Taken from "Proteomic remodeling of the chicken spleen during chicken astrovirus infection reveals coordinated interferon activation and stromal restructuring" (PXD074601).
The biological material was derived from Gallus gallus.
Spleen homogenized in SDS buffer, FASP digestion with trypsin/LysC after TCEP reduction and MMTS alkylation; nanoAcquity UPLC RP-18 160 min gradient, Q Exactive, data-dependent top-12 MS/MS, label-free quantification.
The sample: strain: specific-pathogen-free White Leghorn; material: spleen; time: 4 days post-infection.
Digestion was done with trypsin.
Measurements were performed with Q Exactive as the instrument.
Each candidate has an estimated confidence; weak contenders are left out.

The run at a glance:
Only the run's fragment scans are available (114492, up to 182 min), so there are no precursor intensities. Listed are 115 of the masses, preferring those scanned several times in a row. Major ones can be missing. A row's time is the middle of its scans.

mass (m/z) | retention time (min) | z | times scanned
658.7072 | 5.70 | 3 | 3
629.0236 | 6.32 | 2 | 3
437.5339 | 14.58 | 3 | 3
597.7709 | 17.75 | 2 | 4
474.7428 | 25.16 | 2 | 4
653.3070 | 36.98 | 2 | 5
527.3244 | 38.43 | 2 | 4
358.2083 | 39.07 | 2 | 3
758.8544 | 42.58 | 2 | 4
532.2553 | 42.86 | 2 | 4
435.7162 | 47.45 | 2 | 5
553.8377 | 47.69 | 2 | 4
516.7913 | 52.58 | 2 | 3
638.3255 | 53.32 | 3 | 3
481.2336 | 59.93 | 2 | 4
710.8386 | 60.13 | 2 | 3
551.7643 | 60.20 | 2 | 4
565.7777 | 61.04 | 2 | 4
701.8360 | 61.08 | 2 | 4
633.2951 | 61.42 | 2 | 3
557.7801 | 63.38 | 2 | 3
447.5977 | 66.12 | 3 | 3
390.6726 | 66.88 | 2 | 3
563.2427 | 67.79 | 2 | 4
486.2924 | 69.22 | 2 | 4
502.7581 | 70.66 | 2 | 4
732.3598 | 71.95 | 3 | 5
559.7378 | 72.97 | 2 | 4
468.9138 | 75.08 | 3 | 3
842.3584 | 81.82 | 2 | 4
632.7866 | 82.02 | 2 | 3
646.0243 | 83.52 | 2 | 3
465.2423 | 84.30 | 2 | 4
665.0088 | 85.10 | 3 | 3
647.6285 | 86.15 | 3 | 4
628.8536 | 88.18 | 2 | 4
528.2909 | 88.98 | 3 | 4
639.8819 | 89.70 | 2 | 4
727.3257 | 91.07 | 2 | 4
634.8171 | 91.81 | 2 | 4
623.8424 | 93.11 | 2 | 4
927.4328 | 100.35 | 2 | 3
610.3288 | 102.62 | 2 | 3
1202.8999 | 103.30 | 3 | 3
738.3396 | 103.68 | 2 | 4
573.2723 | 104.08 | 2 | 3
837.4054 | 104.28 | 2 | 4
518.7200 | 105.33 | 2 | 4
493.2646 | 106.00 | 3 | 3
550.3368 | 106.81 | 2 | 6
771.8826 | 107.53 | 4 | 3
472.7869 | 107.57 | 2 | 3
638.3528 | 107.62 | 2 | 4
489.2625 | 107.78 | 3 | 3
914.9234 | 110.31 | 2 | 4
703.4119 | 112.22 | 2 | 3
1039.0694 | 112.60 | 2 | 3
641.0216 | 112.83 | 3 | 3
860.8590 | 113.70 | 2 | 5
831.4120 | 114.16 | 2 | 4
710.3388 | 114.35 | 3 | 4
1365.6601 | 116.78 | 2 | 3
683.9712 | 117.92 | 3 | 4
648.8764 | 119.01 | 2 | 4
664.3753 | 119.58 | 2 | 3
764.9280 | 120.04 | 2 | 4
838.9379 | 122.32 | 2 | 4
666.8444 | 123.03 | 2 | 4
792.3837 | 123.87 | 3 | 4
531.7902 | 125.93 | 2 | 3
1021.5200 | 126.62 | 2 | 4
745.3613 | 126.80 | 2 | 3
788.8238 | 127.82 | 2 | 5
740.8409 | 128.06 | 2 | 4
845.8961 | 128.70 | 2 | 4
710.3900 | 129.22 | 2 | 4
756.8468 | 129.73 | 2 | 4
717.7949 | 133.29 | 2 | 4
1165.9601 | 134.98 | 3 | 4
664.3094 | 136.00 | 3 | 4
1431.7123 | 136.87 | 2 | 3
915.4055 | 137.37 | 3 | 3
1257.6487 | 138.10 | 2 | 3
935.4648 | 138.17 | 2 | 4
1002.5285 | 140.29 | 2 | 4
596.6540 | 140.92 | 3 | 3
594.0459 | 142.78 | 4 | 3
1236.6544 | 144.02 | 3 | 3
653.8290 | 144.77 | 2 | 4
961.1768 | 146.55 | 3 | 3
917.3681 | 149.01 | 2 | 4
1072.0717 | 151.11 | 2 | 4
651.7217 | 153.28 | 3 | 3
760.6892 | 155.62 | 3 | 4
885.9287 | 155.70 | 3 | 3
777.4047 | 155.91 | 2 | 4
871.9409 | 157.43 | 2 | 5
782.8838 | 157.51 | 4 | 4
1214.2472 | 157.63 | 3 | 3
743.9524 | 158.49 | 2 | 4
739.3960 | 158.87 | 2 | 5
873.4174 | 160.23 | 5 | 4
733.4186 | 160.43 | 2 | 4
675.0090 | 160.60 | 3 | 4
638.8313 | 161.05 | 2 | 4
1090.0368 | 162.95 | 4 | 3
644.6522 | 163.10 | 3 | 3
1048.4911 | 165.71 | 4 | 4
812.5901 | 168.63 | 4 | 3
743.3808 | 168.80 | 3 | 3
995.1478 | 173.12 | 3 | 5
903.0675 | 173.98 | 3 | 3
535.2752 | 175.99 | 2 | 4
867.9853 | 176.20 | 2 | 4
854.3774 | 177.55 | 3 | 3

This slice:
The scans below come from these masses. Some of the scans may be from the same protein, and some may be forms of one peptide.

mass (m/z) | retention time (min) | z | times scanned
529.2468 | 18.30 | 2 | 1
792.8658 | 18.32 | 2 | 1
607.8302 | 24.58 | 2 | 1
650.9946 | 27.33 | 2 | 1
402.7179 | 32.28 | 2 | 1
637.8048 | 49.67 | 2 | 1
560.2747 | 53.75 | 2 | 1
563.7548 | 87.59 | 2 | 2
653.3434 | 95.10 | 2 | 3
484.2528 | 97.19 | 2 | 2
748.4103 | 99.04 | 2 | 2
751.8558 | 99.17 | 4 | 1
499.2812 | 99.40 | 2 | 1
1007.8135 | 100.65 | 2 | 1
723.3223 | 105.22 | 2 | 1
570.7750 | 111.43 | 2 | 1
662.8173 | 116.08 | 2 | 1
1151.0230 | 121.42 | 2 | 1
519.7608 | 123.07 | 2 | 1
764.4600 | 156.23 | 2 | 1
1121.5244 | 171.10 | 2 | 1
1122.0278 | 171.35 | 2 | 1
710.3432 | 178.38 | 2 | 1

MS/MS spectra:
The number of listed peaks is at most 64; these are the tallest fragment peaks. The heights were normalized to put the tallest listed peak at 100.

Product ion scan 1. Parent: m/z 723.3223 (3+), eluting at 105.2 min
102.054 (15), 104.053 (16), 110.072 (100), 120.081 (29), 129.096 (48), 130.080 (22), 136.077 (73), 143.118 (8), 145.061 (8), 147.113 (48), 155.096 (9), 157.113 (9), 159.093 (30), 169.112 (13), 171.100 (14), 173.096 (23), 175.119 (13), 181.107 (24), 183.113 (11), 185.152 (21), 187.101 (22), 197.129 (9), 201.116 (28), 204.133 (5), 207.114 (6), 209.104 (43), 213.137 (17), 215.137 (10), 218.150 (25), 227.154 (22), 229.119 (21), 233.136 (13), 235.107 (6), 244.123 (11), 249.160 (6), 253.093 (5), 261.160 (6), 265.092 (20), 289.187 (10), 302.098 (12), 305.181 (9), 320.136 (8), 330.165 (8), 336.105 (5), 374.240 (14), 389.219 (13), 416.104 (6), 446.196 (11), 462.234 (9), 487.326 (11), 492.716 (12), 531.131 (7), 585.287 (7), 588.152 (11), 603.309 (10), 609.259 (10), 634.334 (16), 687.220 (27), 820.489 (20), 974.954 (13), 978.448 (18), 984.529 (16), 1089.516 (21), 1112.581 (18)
Candidate: C(+45.99)EHDGVMTGAN(+0.98)GEVSFINIK
Estimated probability: 80%
Close rivals: C(+45.99)EHDGVMTGANGEVSFINIK at M+1, probability 5%
A deamidated peptide is hard to tell from a heavier isotope of the unmodified one.
Peak annotations, assuming the first: 110.072 is imm H, 147.113 is y1, 120.081 is imm F, 687.220 is b6, 820.489 is y7, 104.053 is imm M, 102.054 is imm E, 374.240 is y3, 302.098 is int N(+0.98)GE, 487.326 is y4, 588.152 is b5, 462.234 is int SFIN, 531.131 is b4, 416.104 is b3

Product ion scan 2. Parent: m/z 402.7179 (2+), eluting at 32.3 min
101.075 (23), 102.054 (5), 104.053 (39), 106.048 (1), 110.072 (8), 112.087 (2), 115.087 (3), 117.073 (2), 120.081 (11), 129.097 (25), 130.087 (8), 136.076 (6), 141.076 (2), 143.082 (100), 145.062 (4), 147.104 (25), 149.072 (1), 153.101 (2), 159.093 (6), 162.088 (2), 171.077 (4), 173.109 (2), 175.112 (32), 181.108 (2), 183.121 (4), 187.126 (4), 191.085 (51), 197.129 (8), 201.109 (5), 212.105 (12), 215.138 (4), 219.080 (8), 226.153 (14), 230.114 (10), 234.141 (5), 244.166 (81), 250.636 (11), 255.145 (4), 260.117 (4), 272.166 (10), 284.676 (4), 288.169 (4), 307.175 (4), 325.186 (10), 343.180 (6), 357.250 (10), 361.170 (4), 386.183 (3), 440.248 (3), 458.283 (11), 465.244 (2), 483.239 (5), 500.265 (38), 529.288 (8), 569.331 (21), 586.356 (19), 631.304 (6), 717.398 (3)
Candidate: SMQTLPK
Estimated probability: 85%
Peak annotations: 244.166 is y2, 191.085 is a2, 104.053 is imm M, 569.331 is y5-NH3, 586.356 is y5, 357.250 is y3, 219.080 is b2, 130.087 is y1-NH3, 284.676 is y5-H2O²⁺, 717.398 is y6, 440.248 is int QTLP

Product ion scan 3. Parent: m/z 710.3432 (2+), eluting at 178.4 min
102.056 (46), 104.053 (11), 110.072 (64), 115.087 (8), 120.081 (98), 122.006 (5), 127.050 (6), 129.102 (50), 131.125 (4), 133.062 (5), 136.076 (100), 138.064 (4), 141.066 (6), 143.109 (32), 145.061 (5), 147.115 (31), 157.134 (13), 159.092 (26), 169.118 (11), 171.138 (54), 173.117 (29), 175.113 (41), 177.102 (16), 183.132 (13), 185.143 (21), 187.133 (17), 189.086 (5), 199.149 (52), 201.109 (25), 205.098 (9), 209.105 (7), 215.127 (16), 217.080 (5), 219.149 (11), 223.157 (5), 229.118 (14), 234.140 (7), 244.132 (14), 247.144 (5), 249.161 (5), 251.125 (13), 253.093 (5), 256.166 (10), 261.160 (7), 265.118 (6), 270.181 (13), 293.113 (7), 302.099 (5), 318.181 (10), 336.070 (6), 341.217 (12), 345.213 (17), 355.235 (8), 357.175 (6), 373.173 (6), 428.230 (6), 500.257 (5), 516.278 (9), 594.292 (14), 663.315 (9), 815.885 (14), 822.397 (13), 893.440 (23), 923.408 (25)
Candidate: no confident match

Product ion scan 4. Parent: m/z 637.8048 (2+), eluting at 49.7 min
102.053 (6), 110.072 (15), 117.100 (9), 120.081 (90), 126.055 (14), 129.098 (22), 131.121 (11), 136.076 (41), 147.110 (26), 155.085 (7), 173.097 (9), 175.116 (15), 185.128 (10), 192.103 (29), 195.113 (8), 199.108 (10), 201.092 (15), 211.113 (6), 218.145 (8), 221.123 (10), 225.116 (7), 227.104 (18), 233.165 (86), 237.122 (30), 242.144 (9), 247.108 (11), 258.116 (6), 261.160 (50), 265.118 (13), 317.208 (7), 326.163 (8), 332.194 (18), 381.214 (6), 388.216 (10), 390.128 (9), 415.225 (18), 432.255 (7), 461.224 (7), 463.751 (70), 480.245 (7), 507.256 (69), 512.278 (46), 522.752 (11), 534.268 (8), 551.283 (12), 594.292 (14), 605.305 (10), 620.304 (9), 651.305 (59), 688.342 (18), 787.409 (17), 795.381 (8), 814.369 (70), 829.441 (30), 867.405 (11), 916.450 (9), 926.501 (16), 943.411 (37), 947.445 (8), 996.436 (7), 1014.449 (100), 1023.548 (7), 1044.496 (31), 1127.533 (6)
Candidate: FLAEYGSGTSSR
Estimated probability: 99%
Peak annotations: 1014.449 is y10, 120.081 is imm F, 233.165 is a2, 814.369 is y8, 507.256 is y5, 651.305 is y7, 261.160 is b2, 136.076 is imm Y, 943.411 is y9, 332.194 is b3, 185.128 is int LA, 996.436 is y10-H2O, 1127.533 is y11

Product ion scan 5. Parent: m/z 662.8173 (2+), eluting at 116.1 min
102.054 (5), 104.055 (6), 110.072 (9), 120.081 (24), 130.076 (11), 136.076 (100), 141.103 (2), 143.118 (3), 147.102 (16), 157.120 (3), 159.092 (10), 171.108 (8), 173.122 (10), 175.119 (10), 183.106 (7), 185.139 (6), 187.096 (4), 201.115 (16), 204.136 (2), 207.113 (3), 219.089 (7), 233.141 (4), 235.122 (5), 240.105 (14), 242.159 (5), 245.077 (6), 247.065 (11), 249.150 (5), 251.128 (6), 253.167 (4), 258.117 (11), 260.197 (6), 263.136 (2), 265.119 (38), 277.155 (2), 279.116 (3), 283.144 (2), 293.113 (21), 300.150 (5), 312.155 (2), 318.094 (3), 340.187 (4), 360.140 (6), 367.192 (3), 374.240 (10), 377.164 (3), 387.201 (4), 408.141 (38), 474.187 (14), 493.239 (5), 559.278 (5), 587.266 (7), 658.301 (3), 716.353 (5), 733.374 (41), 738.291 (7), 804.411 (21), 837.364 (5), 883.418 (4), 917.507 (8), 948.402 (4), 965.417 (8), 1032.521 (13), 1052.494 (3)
Candidate: YEDIAPC(+45.99)INLK
Estimated probability: 99%
Peak annotations: 136.076 is imm Y, 733.374 is y6, 408.141 is b3, 265.119 is a2, 293.113 is b2, 804.411 is y7, 474.187 is int PC(+45.99)IN, 1032.521 is y9, 374.240 is y3, 587.266 is int PC(+45.99)INL, 360.140 is int PC(+45.99)I, 260.197 is y2, 245.077 is int ED, 102.054 is imm E, 716.353 is y6-NH3, 367.192 is y6²⁺, 318.094 is int APC(+45.99)

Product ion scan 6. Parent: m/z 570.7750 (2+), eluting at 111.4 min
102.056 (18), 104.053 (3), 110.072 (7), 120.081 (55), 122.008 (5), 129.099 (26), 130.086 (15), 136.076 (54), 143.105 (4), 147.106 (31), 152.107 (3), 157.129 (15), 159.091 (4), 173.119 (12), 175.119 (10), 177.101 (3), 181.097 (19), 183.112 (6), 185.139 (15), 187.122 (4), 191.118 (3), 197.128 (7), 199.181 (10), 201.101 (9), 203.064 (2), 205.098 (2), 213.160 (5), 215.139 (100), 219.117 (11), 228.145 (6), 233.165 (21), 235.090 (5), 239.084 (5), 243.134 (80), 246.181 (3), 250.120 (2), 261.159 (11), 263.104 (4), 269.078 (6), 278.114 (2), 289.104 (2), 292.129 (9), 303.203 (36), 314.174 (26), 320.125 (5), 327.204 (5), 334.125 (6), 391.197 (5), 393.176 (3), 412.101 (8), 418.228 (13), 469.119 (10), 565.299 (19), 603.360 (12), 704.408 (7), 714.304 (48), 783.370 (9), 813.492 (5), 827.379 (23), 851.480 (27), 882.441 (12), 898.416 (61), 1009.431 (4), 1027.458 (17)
Candidate: LEALC(+45.99)FDGVK
Estimated probability: 99%
Peak annotations: 215.139 is a2, 243.134 is b2, 898.416 is y8, 120.081 is imm F, 303.203 is y3, 314.174 is b3, 827.379 is y7, 565.299 is y5, 102.056 is imm E, 1027.458 is y9, 130.086 is y1-NH3, 418.228 is y4, 469.119 is int C(+45.99)FDG, 412.101 is int C(+45.99)FD, 334.125 is int ALC(+45.99), 320.125 is int FDG, 263.104 is int FD, 246.181 is y2

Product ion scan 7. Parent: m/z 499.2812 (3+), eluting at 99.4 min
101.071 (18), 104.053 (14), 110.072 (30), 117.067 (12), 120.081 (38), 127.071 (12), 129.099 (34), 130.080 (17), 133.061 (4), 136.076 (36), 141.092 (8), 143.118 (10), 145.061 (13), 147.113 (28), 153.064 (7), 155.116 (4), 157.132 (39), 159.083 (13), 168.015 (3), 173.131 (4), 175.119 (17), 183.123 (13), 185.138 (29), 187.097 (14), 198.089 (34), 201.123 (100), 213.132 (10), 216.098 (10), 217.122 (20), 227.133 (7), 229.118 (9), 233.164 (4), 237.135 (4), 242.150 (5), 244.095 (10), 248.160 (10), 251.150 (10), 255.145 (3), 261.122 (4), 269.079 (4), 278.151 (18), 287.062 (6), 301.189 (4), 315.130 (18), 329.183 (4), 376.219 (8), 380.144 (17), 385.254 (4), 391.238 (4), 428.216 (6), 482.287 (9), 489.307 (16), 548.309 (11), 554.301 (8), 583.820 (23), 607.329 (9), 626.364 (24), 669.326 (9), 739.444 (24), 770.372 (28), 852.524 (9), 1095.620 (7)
Candidate: GSALADQLLHLQTK at M+1
Estimated probability: 99%
Peak annotations: 198.089 is b3-H2O, 110.072 is imm H, 147.113 is y1, 739.444 is y6, 626.364 is y5, 583.820 is y10²⁺, 101.071 is imm Q, 315.130 is int ADQ, 489.307 is y4, 145.061 is b2, 117.067 is a2, 548.309 is y9²⁺, 248.160 is y2, 216.098 is b3, 482.287 is y8-NH3²⁺, 852.524 is y7, 376.219 is y3, 1095.620 is y9, 428.216 is int LADQ, 329.183 is b4, 301.189 is a4

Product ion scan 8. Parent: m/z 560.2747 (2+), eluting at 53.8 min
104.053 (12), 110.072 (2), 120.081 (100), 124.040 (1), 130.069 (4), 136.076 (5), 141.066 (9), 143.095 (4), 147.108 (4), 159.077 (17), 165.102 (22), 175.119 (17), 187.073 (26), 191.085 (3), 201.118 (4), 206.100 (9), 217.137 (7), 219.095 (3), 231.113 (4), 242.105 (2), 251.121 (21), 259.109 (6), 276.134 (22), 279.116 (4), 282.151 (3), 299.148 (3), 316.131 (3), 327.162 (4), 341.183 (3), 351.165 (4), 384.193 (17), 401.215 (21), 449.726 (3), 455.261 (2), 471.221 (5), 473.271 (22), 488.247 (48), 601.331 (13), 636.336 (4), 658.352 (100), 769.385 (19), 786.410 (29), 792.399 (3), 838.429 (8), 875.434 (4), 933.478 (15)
Candidate: GEFQGISPER
Estimated probability: 99%
Peak annotations: 658.352 is y6, 120.081 is imm F, 488.247 is y4, 786.410 is y7, 187.073 is b2, 276.134 is int FQ, 401.215 is y3, 769.385 is y7-NH3, 175.119 is y1, 159.077 is a2, 933.478 is y8, 601.331 is y5, 471.221 is y4-NH3, 316.131 is b3-H2O

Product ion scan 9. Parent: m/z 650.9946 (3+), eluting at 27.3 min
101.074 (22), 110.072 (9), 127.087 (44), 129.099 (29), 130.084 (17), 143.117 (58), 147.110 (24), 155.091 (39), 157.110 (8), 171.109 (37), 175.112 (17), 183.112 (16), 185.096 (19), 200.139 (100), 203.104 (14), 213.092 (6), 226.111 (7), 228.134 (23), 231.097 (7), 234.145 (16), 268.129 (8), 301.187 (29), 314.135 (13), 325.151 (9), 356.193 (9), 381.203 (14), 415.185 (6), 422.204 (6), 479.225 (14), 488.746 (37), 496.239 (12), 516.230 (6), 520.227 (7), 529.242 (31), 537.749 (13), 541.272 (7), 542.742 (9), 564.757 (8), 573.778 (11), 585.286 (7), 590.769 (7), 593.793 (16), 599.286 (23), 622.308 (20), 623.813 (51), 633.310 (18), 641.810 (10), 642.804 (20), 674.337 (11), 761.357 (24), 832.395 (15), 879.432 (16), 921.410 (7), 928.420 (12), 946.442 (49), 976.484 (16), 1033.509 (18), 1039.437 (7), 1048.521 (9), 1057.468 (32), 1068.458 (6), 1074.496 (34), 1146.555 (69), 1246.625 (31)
Candidate: AVTTETTPTTSDNTTKPGK at M+1
Estimated probability: 60%
Peak annotations: 143.117 is a2, 623.813 is y12²⁺, 171.109 is b2, 1246.625 is y12, 301.187 is y3, 147.110 is y1, 130.084 is y1-NH3, 674.337 is y13²⁺, 1048.521 is y10, 585.286 is b6-H2O

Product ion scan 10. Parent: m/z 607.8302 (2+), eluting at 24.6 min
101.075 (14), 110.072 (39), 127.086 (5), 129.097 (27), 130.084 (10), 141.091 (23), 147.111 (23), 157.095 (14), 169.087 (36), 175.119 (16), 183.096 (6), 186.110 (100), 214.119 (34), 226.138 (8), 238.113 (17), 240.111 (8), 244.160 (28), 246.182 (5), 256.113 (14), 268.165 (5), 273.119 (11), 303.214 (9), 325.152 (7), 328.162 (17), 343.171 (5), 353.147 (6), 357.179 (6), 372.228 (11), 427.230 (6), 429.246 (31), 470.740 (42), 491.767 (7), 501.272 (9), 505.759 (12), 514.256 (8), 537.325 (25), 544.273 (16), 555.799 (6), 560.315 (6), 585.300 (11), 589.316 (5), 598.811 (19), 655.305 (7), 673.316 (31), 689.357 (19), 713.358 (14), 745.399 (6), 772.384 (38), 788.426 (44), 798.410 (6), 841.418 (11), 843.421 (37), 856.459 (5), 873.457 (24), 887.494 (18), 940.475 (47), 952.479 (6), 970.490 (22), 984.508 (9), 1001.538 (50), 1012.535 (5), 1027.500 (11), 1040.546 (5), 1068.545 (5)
Candidate: RADELQQQVK
Estimated probability: 75%
Peak annotations: 147.111 is y1, 970.490 is y8-NH3, 598.811 is prec-H2O²⁺, 713.358 is b6, 841.418 is b7, 585.300 is b5, 372.228 is y6²⁺, 130.084 is y1-NH3, 357.179 is b6²⁺, 1068.545 is b9, 246.182 is y2, 343.171 is b3, 1040.546 is y9-H2O

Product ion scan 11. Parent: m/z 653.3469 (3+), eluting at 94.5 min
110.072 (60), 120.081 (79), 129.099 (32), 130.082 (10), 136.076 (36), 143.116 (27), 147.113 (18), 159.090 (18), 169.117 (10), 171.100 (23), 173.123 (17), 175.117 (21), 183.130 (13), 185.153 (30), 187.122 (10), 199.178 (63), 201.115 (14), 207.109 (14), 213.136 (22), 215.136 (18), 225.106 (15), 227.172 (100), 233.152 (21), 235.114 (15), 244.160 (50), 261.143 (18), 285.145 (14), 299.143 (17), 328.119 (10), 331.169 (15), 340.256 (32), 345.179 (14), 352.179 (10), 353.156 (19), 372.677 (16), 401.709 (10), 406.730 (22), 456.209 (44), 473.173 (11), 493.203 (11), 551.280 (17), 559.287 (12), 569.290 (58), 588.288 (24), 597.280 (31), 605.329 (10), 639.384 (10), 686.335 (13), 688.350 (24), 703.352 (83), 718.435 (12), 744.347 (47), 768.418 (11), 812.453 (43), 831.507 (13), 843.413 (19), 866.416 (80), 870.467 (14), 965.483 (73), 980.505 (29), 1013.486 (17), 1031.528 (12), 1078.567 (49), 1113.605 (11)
Candidate: HSQPFFVTSLPDDKIPK at M+2
Estimated probability: 80%
Peak annotations: 120.081 is imm F, 110.072 is imm H, 569.290 is int PDDKI, 744.347 is b6, 456.209 is int PDDK, 812.453 is y7, 597.280 is b5, 406.730 is y7²⁺, 843.413 is b7, 353.156 is b3, 147.113 is y1, 1013.486 is b9-H2O, 299.143 is b5²⁺, 372.677 is b6²⁺

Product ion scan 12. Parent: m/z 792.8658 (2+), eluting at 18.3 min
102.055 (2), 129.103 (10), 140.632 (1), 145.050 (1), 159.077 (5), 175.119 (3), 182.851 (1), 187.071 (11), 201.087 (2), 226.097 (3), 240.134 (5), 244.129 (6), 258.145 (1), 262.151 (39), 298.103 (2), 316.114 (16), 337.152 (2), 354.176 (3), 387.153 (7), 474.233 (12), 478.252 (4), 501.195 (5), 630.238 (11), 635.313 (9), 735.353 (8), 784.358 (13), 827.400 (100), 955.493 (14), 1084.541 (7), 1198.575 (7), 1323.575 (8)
Candidate: DAEANEKPGAQPDSR
Estimated probability: 99%
Peak annotations: 827.400 is y8, 262.151 is y2, 316.114 is b3, 955.493 is y9, 784.358 is prec-NH3²⁺, 474.233 is y4, 630.238 is b6, 187.071 is b2, 635.313 is y12²⁺, 735.353 is y14²⁺, 1323.575 is b13, 1084.541 is y10, 1198.575 is y11, 387.153 is b4, 159.077 is a2, 501.195 is b5, 240.134 is int EK-H2O, 478.252 is y9²⁺, 175.119 is y1, 354.176 is int PGAQ, 102.055 is imm E, 298.103 is b3-H2O, 201.087 is int AE, 258.145 is int EK

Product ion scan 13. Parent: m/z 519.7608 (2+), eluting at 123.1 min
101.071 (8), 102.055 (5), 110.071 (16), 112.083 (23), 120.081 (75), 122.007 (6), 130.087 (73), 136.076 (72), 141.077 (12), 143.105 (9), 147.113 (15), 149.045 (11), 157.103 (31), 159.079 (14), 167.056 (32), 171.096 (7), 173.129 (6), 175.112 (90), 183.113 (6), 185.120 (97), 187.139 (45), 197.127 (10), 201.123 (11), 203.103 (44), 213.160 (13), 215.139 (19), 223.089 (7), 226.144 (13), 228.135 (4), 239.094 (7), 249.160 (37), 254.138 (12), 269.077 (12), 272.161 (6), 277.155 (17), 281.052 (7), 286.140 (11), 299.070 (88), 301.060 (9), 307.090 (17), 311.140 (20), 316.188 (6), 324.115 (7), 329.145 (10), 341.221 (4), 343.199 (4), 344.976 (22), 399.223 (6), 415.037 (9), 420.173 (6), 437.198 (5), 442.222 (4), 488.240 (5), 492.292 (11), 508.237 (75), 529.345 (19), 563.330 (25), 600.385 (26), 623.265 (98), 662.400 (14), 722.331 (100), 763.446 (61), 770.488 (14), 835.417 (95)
Candidate: TTLVDALC(+45.99)R at M+1
Estimated probability: 99%
Peak annotations: 722.331 is y6, 623.265 is y5, 835.417 is y7, 508.237 is y4, 203.103 is b2, 307.090 is y2-NH3, 286.140 is int VDA, 324.115 is y2, 420.173 is y3-NH3, 399.223 is int LVDA, 316.188 is b3, 437.198 is y3

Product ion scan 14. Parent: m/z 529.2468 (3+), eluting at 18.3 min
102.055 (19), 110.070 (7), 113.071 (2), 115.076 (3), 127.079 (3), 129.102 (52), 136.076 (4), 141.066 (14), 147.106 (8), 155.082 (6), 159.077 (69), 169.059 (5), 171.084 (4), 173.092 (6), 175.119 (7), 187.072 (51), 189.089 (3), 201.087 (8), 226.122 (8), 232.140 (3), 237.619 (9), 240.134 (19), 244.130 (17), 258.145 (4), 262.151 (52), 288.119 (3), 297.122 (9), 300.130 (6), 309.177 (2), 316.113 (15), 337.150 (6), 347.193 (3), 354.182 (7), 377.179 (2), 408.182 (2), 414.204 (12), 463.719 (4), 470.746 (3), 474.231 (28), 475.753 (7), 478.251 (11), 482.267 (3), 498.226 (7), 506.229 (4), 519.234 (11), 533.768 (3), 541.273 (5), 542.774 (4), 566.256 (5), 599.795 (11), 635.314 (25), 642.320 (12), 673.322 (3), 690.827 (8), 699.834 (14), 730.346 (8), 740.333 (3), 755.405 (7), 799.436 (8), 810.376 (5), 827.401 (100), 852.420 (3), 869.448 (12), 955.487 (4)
Candidate: DAEANEKPGAQPDSR at M+1
Estimated probability: 99%
Peak annotations: 827.401 is y8, 159.077 is a2, 262.151 is y2, 187.072 is b2, 474.231 is y4, 635.314 is y12²⁺, 102.055 is imm E, 240.134 is int EK-H2O, 316.113 is b3, 699.834 is y13²⁺, 414.204 is y8²⁺, 478.251 is y9²⁺, 599.795 is y11²⁺, 237.619 is y4²⁺, 201.087 is int AE, 690.827 is y13-H2O²⁺, 730.346 is y7, 175.119 is y1, 155.082 is int PG, 173.092 is int AE-CO, 810.376 is y8-NH3, 566.256 is int PGAQPD, 169.059 is b2-H2O, 542.774 is y10²⁺, 258.145 is int EK, 955.487 is y9, 673.322 is y6, 533.768 is y10-H2O²⁺, 288.119 is a3, 377.179 is y3

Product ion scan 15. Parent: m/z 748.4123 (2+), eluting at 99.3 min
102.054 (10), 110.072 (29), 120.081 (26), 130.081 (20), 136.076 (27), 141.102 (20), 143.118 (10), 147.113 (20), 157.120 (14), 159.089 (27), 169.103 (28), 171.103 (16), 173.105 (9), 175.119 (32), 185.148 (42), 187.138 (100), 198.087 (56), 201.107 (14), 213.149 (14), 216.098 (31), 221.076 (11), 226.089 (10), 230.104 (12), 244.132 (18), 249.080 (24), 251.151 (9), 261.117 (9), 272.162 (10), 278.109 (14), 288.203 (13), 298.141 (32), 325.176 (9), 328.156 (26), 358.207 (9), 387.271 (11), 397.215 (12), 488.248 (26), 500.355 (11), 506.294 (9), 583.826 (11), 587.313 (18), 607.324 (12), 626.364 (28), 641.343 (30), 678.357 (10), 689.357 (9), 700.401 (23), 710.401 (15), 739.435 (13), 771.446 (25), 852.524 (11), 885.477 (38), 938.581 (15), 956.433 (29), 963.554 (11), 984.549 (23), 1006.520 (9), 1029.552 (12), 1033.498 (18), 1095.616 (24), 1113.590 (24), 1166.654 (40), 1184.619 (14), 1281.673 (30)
Candidate: GSALADQLLHLQTK at M+1
Estimated probability: 90%
Peak annotations: 198.087 is b3-H2O, 1166.654 is y10, 216.098 is b3, 110.072 is imm H, 626.364 is y5, 1095.616 is y9, 147.113 is y1, 710.401 is y13-H2O²⁺, 739.435 is y6, 852.524 is y7, 583.826 is y10²⁺, 963.554 is y8-NH3, 272.162 is int SAL, 358.207 is y3-H2O, 1006.520 is b10

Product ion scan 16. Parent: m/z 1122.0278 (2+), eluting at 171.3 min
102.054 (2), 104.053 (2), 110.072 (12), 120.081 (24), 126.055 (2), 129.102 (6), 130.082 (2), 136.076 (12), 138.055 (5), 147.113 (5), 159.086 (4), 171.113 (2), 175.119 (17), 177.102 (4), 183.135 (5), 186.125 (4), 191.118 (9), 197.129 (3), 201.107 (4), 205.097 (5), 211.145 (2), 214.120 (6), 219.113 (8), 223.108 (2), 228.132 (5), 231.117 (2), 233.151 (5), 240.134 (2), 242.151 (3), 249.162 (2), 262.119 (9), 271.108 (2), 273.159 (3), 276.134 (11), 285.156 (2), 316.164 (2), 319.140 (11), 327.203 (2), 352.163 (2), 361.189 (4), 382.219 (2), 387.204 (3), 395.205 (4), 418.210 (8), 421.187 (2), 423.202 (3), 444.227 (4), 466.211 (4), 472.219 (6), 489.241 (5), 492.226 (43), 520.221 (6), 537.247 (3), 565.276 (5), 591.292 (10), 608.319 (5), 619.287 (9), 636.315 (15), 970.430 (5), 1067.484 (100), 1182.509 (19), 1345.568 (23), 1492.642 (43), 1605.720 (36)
Candidate: AFGFNVIFYDPYLSDGMER at M+2
Estimated probability: 99%
Peak annotations: 1067.484 is y9, 1492.642 is y12, 492.226 is y4, 1605.720 is y13, 120.081 is imm F, 1345.568 is y11, 1182.509 is y10, 175.119 is y1, 636.315 is b6, 136.076 is imm Y, 276.134 is b3, 319.140 is int GFN, 191.118 is a2, 262.119 is int FN, 619.287 is b6-NH3, 219.113 is b2, 418.210 is int GFNV, 520.221 is b5-NH3, 214.120 is int NV, 205.097 is int FG, 970.430 is y8, 608.319 is a6, 186.125 is int NV-CO, 361.189 is int FNV, 466.211 is int FGFN, 395.205 is a4, 177.102 is int FG-CO, 537.247 is b5, 423.202 is b4, 327.203 is int NVI, 352.163 is int FGF, 104.053 is imm M, 102.054 is imm E

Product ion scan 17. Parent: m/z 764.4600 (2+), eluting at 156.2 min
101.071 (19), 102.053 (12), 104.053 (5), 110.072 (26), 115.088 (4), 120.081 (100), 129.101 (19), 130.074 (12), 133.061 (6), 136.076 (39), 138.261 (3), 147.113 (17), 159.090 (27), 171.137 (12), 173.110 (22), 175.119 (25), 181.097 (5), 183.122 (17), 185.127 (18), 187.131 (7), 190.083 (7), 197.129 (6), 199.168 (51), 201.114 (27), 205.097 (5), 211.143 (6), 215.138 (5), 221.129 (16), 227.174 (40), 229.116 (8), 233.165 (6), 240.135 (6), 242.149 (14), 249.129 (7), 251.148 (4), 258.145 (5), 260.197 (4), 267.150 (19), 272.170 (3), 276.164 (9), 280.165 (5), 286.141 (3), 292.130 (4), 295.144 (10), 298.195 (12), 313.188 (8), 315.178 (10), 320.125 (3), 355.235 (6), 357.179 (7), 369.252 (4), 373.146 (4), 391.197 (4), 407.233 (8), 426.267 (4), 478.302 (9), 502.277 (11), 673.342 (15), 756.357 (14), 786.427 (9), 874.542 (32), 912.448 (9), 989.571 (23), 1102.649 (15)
Candidate: LLAQLDPSLVAFLK
Estimated probability: 99%
Peak annotations: 120.081 is imm F, 227.174 is b2, 874.542 is y8, 989.571 is y9, 101.071 is imm Q, 129.101 is y1-H2O, 147.113 is y1, 1102.649 is y10, 478.302 is y4, 313.188 is int LAQ, 357.179 is int QLD, 426.267 is b4, 260.197 is y2

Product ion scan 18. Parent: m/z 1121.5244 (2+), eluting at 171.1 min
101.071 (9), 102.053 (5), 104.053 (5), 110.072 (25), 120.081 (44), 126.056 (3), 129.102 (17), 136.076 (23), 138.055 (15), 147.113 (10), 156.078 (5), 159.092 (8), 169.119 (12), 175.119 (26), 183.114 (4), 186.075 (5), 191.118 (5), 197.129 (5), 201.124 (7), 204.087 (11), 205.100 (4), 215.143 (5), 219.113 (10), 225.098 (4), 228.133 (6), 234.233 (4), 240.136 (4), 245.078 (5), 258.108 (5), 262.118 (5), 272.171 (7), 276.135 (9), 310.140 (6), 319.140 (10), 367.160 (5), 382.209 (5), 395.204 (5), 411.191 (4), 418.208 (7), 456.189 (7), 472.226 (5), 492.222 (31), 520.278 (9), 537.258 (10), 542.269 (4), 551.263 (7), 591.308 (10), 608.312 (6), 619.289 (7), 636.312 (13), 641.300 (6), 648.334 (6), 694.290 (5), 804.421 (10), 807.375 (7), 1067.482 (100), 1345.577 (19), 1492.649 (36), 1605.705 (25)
Candidate: AFGFNVIFYDPYLSDGMER at M+1
Estimated probability: 99%
Peak annotations: 1067.482 is y9, 120.081 is imm F, 1492.649 is y12, 492.222 is y4, 175.119 is y1, 1605.705 is y13, 136.076 is imm Y, 1345.577 is y11, 636.312 is b6, 219.113 is b2, 319.140 is int GFN, 276.135 is b3, 418.208 is int GFNV, 201.124 is int LS, 619.289 is b6-NH3, 807.375 is y7, 694.290 is y6, 191.118 is a2, 262.118 is int FN, 104.053 is imm M, 183.114 is int LS-H2O

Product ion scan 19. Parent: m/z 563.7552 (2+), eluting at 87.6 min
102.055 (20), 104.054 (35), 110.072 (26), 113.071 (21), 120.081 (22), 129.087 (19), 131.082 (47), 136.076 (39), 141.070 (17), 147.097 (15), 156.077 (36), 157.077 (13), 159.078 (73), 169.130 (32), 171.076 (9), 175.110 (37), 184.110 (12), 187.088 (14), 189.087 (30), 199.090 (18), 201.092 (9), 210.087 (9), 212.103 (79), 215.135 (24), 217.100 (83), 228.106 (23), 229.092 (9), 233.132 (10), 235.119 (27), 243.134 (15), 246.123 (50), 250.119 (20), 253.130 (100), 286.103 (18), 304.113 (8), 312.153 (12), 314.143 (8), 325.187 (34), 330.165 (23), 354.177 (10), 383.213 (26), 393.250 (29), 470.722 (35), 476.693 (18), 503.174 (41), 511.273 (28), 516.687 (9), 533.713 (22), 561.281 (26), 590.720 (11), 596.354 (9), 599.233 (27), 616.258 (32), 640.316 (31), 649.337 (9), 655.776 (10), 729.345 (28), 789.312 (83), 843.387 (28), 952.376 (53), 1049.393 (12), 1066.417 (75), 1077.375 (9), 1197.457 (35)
Candidate: DAPNLIC(+45.99)TPH
Estimated probability: 99%
Peak annotations: 253.130 is y2, 159.078 is a2, 503.174 is y4, 156.077 is y1, 470.722 is y8²⁺, 325.187 is int PNL, 616.258 is y5, 843.387 is y7, 729.345 is y6, 235.119 is y2-H2O, 110.072 is imm H, 354.177 is y3

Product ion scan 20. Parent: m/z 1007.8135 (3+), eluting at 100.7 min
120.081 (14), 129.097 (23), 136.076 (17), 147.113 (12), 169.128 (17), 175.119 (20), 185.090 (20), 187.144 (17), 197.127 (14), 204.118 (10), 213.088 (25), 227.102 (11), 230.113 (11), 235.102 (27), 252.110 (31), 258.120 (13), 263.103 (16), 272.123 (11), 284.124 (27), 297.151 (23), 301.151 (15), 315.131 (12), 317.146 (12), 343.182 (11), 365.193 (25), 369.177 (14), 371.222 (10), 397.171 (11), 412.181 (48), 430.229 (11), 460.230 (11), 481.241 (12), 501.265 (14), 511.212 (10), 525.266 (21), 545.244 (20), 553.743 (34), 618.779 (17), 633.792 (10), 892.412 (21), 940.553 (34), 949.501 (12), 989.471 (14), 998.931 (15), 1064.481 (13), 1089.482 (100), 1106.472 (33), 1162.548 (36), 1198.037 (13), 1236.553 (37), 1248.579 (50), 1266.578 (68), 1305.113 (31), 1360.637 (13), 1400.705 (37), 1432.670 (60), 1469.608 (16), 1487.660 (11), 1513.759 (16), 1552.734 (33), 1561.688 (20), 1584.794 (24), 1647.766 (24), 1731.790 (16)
Candidate: DPAQITAPSDHGVGIEPVFPENTENTER at M+1
Estimated probability: 90%
Peak annotations: 1089.482 is y9, 1432.670 is y12, 1248.579 is y23²⁺, 412.181 is b4, 1236.553 is y10, 1162.548 is y21²⁺, 1305.113 is y24²⁺, 284.124 is b3, 213.088 is b2, 525.266 is b5, 545.244 is y9²⁺, 175.119 is y1, 1561.688 is y13, 185.090 is a2, 618.779 is y10²⁺, 1731.790 is y15, 197.127 is int PV, 120.081 is imm F, 1360.637 is y25-NH3²⁺, 227.102 is int EP

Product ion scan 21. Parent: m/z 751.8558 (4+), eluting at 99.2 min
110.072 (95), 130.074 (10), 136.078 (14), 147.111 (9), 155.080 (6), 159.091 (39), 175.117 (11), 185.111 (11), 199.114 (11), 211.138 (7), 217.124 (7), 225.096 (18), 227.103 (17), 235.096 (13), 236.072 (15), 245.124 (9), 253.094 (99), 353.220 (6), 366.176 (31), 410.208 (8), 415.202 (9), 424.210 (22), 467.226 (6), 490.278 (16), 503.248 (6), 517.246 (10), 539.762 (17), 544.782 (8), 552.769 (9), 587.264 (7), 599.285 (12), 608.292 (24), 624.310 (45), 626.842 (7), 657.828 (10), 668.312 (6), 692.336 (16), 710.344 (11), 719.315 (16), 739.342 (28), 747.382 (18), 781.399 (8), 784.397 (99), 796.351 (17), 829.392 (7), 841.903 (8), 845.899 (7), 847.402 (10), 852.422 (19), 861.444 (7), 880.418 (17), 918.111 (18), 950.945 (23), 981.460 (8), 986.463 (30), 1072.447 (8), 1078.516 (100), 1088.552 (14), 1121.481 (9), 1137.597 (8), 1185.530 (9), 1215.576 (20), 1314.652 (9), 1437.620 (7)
Candidate: DHLTAATHWASMDPGVVHPELN(+0.98)GAAYSR
Estimated probability: 99%
Peak annotations: 1078.516 is y10, 253.094 is b2, 784.397 is y15²⁺, 110.072 is imm H, 624.310 is y6, 159.091 is imm W, 366.176 is b3, 986.463 is y19²⁺, 739.342 is y7, 608.292 is y11²⁺, 950.945 is y18²⁺, 424.210 is b8²⁺, 1215.576 is y11, 852.422 is y8, 225.096 is a2, 918.111 is y26³⁺, 796.351 is b15²⁺, 539.762 is y10²⁺, 227.103 is int PE, 880.418 is y25³⁺, 692.336 is b7-H2O, 490.278 is int PGVVH, 719.315 is b13²⁺, 136.078 is imm Y, 599.285 is y11-H2O²⁺, 710.344 is b7, 175.117 is y1, 517.246 is b9²⁺, 847.402 is b8, 657.828 is y12²⁺, 1314.652 is y12, 415.202 is b8-H2O²⁺, 552.769 is b10²⁺, 245.124 is y2-NH3, 841.903 is y16²⁺, 981.460 is y9, 1437.620 is b13, 829.392 is b8-H2O, 845.899 is b16²⁺, 467.226 is b4, 353.220 is int PGVV, 155.080 is int PG

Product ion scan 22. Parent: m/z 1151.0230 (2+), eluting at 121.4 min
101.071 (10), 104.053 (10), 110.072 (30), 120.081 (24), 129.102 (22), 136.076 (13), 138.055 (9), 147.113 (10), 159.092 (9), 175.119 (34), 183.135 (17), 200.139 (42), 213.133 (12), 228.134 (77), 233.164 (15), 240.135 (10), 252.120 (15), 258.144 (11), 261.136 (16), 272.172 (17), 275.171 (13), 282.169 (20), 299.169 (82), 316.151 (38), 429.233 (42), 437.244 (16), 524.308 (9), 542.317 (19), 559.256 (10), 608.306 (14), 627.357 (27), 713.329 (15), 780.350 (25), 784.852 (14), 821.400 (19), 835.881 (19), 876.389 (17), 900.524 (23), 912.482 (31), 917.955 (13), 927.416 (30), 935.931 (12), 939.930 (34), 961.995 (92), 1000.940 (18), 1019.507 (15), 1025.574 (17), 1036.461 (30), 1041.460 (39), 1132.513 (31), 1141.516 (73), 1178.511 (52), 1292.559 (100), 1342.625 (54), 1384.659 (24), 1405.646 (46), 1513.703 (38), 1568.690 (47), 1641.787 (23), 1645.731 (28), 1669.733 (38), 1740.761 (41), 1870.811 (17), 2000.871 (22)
Candidate: NLAMEATYINHNFSQQC(+45.99)LR at M+2
Estimated probability: 99%
Peak annotations: 1292.559 is y10, 299.169 is b3, 228.134 is b2, 1141.516 is prec-NH3²⁺, 1178.511 is y9, 1568.690 is y12, 1405.646 is y11, 200.139 is a2, 1740.761 is y14, 1041.460 is y8, 1669.733 is y13, 175.119 is y1, 110.072 is imm H, 927.416 is y7, 1036.461 is y17²⁺, 780.350 is y6, 120.081 is imm F, 2000.871 is y16, 1000.940 is y16²⁺, 876.389 is b8-H2O, 713.329 is b7-H2O, 784.852 is y12²⁺, 136.076 is imm Y, 559.256 is b5, 101.071 is imm Q, 104.053 is imm M

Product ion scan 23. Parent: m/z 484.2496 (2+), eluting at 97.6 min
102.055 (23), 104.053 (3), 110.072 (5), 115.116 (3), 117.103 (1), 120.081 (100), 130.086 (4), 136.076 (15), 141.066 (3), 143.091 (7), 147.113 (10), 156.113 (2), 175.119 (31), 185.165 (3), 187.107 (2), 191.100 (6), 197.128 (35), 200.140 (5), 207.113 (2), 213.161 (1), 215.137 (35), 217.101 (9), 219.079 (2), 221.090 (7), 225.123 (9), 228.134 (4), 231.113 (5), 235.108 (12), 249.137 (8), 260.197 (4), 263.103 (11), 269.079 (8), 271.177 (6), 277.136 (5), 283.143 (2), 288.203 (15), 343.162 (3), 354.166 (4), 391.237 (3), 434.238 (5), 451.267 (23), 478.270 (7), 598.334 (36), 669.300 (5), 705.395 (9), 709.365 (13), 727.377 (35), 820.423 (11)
Candidate: FDVQSMLK
Estimated probability: 99%
Peak annotations: 120.081 is imm F, 235.108 is a2, 263.103 is b2, 820.423 is y7, 147.113 is y1, 705.395 is y6, 478.270 is y4, 130.086 is y1-NH3, 260.197 is y2, 391.237 is y3, 104.053 is imm M, 343.162 is int DVQ

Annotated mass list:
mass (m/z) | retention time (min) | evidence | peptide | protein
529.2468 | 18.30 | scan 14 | DAEANEKPGAQPDSR at M+1 | EPB41L1
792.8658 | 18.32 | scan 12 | DAEANEKPGAQPDSR | EPB41L1
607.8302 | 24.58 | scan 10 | RADELQQQVK (uncertain) | -
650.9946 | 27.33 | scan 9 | AVTTETTPTTSDNTTKPGK at M+1 (uncertain) | EPB41L1, if the peptide is right
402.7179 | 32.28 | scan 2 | SMQTLPK | EIF3D
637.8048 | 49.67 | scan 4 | FLAEYGSGTSSR | DAD1
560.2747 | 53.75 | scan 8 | GEFQGISPER | DAD1
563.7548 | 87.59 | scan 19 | DAPNLIC(+45.99)TPH | CTBP1
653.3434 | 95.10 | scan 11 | HSQPFFVTSLPDDKIPK at M+2 (uncertain) | TPP2, if the peptide is right
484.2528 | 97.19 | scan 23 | FDVQSMLK | TPP2
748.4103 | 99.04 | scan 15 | GSALADQLLHLQTK at M+1 | TPP2
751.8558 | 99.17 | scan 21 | DHLTAATHWASMDPGVVHPELN(+0.98)GAAYSR | CTBP1
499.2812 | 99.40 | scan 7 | GSALADQLLHLQTK at M+1 | TPP2
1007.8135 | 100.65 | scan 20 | DPAQITAPSDHGVGIEPVFPENTENTER at M+1 | TPP2
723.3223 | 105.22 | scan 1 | C(+45.99)EHDGVMTGAN(+0.98)GEVSFINIK (uncertain) | EIF3D
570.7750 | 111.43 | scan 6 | LEALC(+45.99)FDGVK | EIF1AX
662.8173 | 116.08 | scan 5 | YEDIAPC(+45.99)INLK | TPP2
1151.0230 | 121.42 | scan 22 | NLAMEATYINHNFSQQC(+45.99)LR at M+2 | EIF3D
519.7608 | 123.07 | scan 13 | TTLVDALC(+45.99)R at M+1 | TPP2
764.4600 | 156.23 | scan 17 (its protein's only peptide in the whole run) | LLAQLDPSLVAFLK | RPAP1 (rests on one peptide)
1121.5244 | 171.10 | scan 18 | AFGFNVIFYDPYLSDGMER at M+1 | CTBP1
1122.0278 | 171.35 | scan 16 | AFGFNVIFYDPYLSDGMER at M+2 | CTBP1
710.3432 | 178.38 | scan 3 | no label | -

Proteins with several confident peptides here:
- Scans 1, 2 and 22: 3 peptides of Eukaryotic translation initiation factor 3 subunit D (EIF3D, F1NCE1). These scans cover residues 118-124, 312-330 and 376-395 of its 548 residues.
- Scans 4 and 8: 2 peptides of Dolichyl-diphosphooligosaccharide--protein glycosyltransferase subunit DAD1 (DAD1, O13113). These scans cover residues 22-33 and 93-102 of its 123 residues.
- Scans 5, 7, 13, 15, 20 and 23: 5 peptides of Tripeptidyl-peptidase 2 (TPP2, A0A1D5P774). These scans cover residues 593-620, 829-847, 1187-1195 and 1197-1210 of its 1318 residues. Scan 11 may belong here too.
- Scans 16, 18, 19 and 21: 3 peptides of C-terminal binding protein 1 (CTBP1, A0A8V0YVU5). These scans cover residues 204-222, 315-324 and 363-390 of its 450 residues.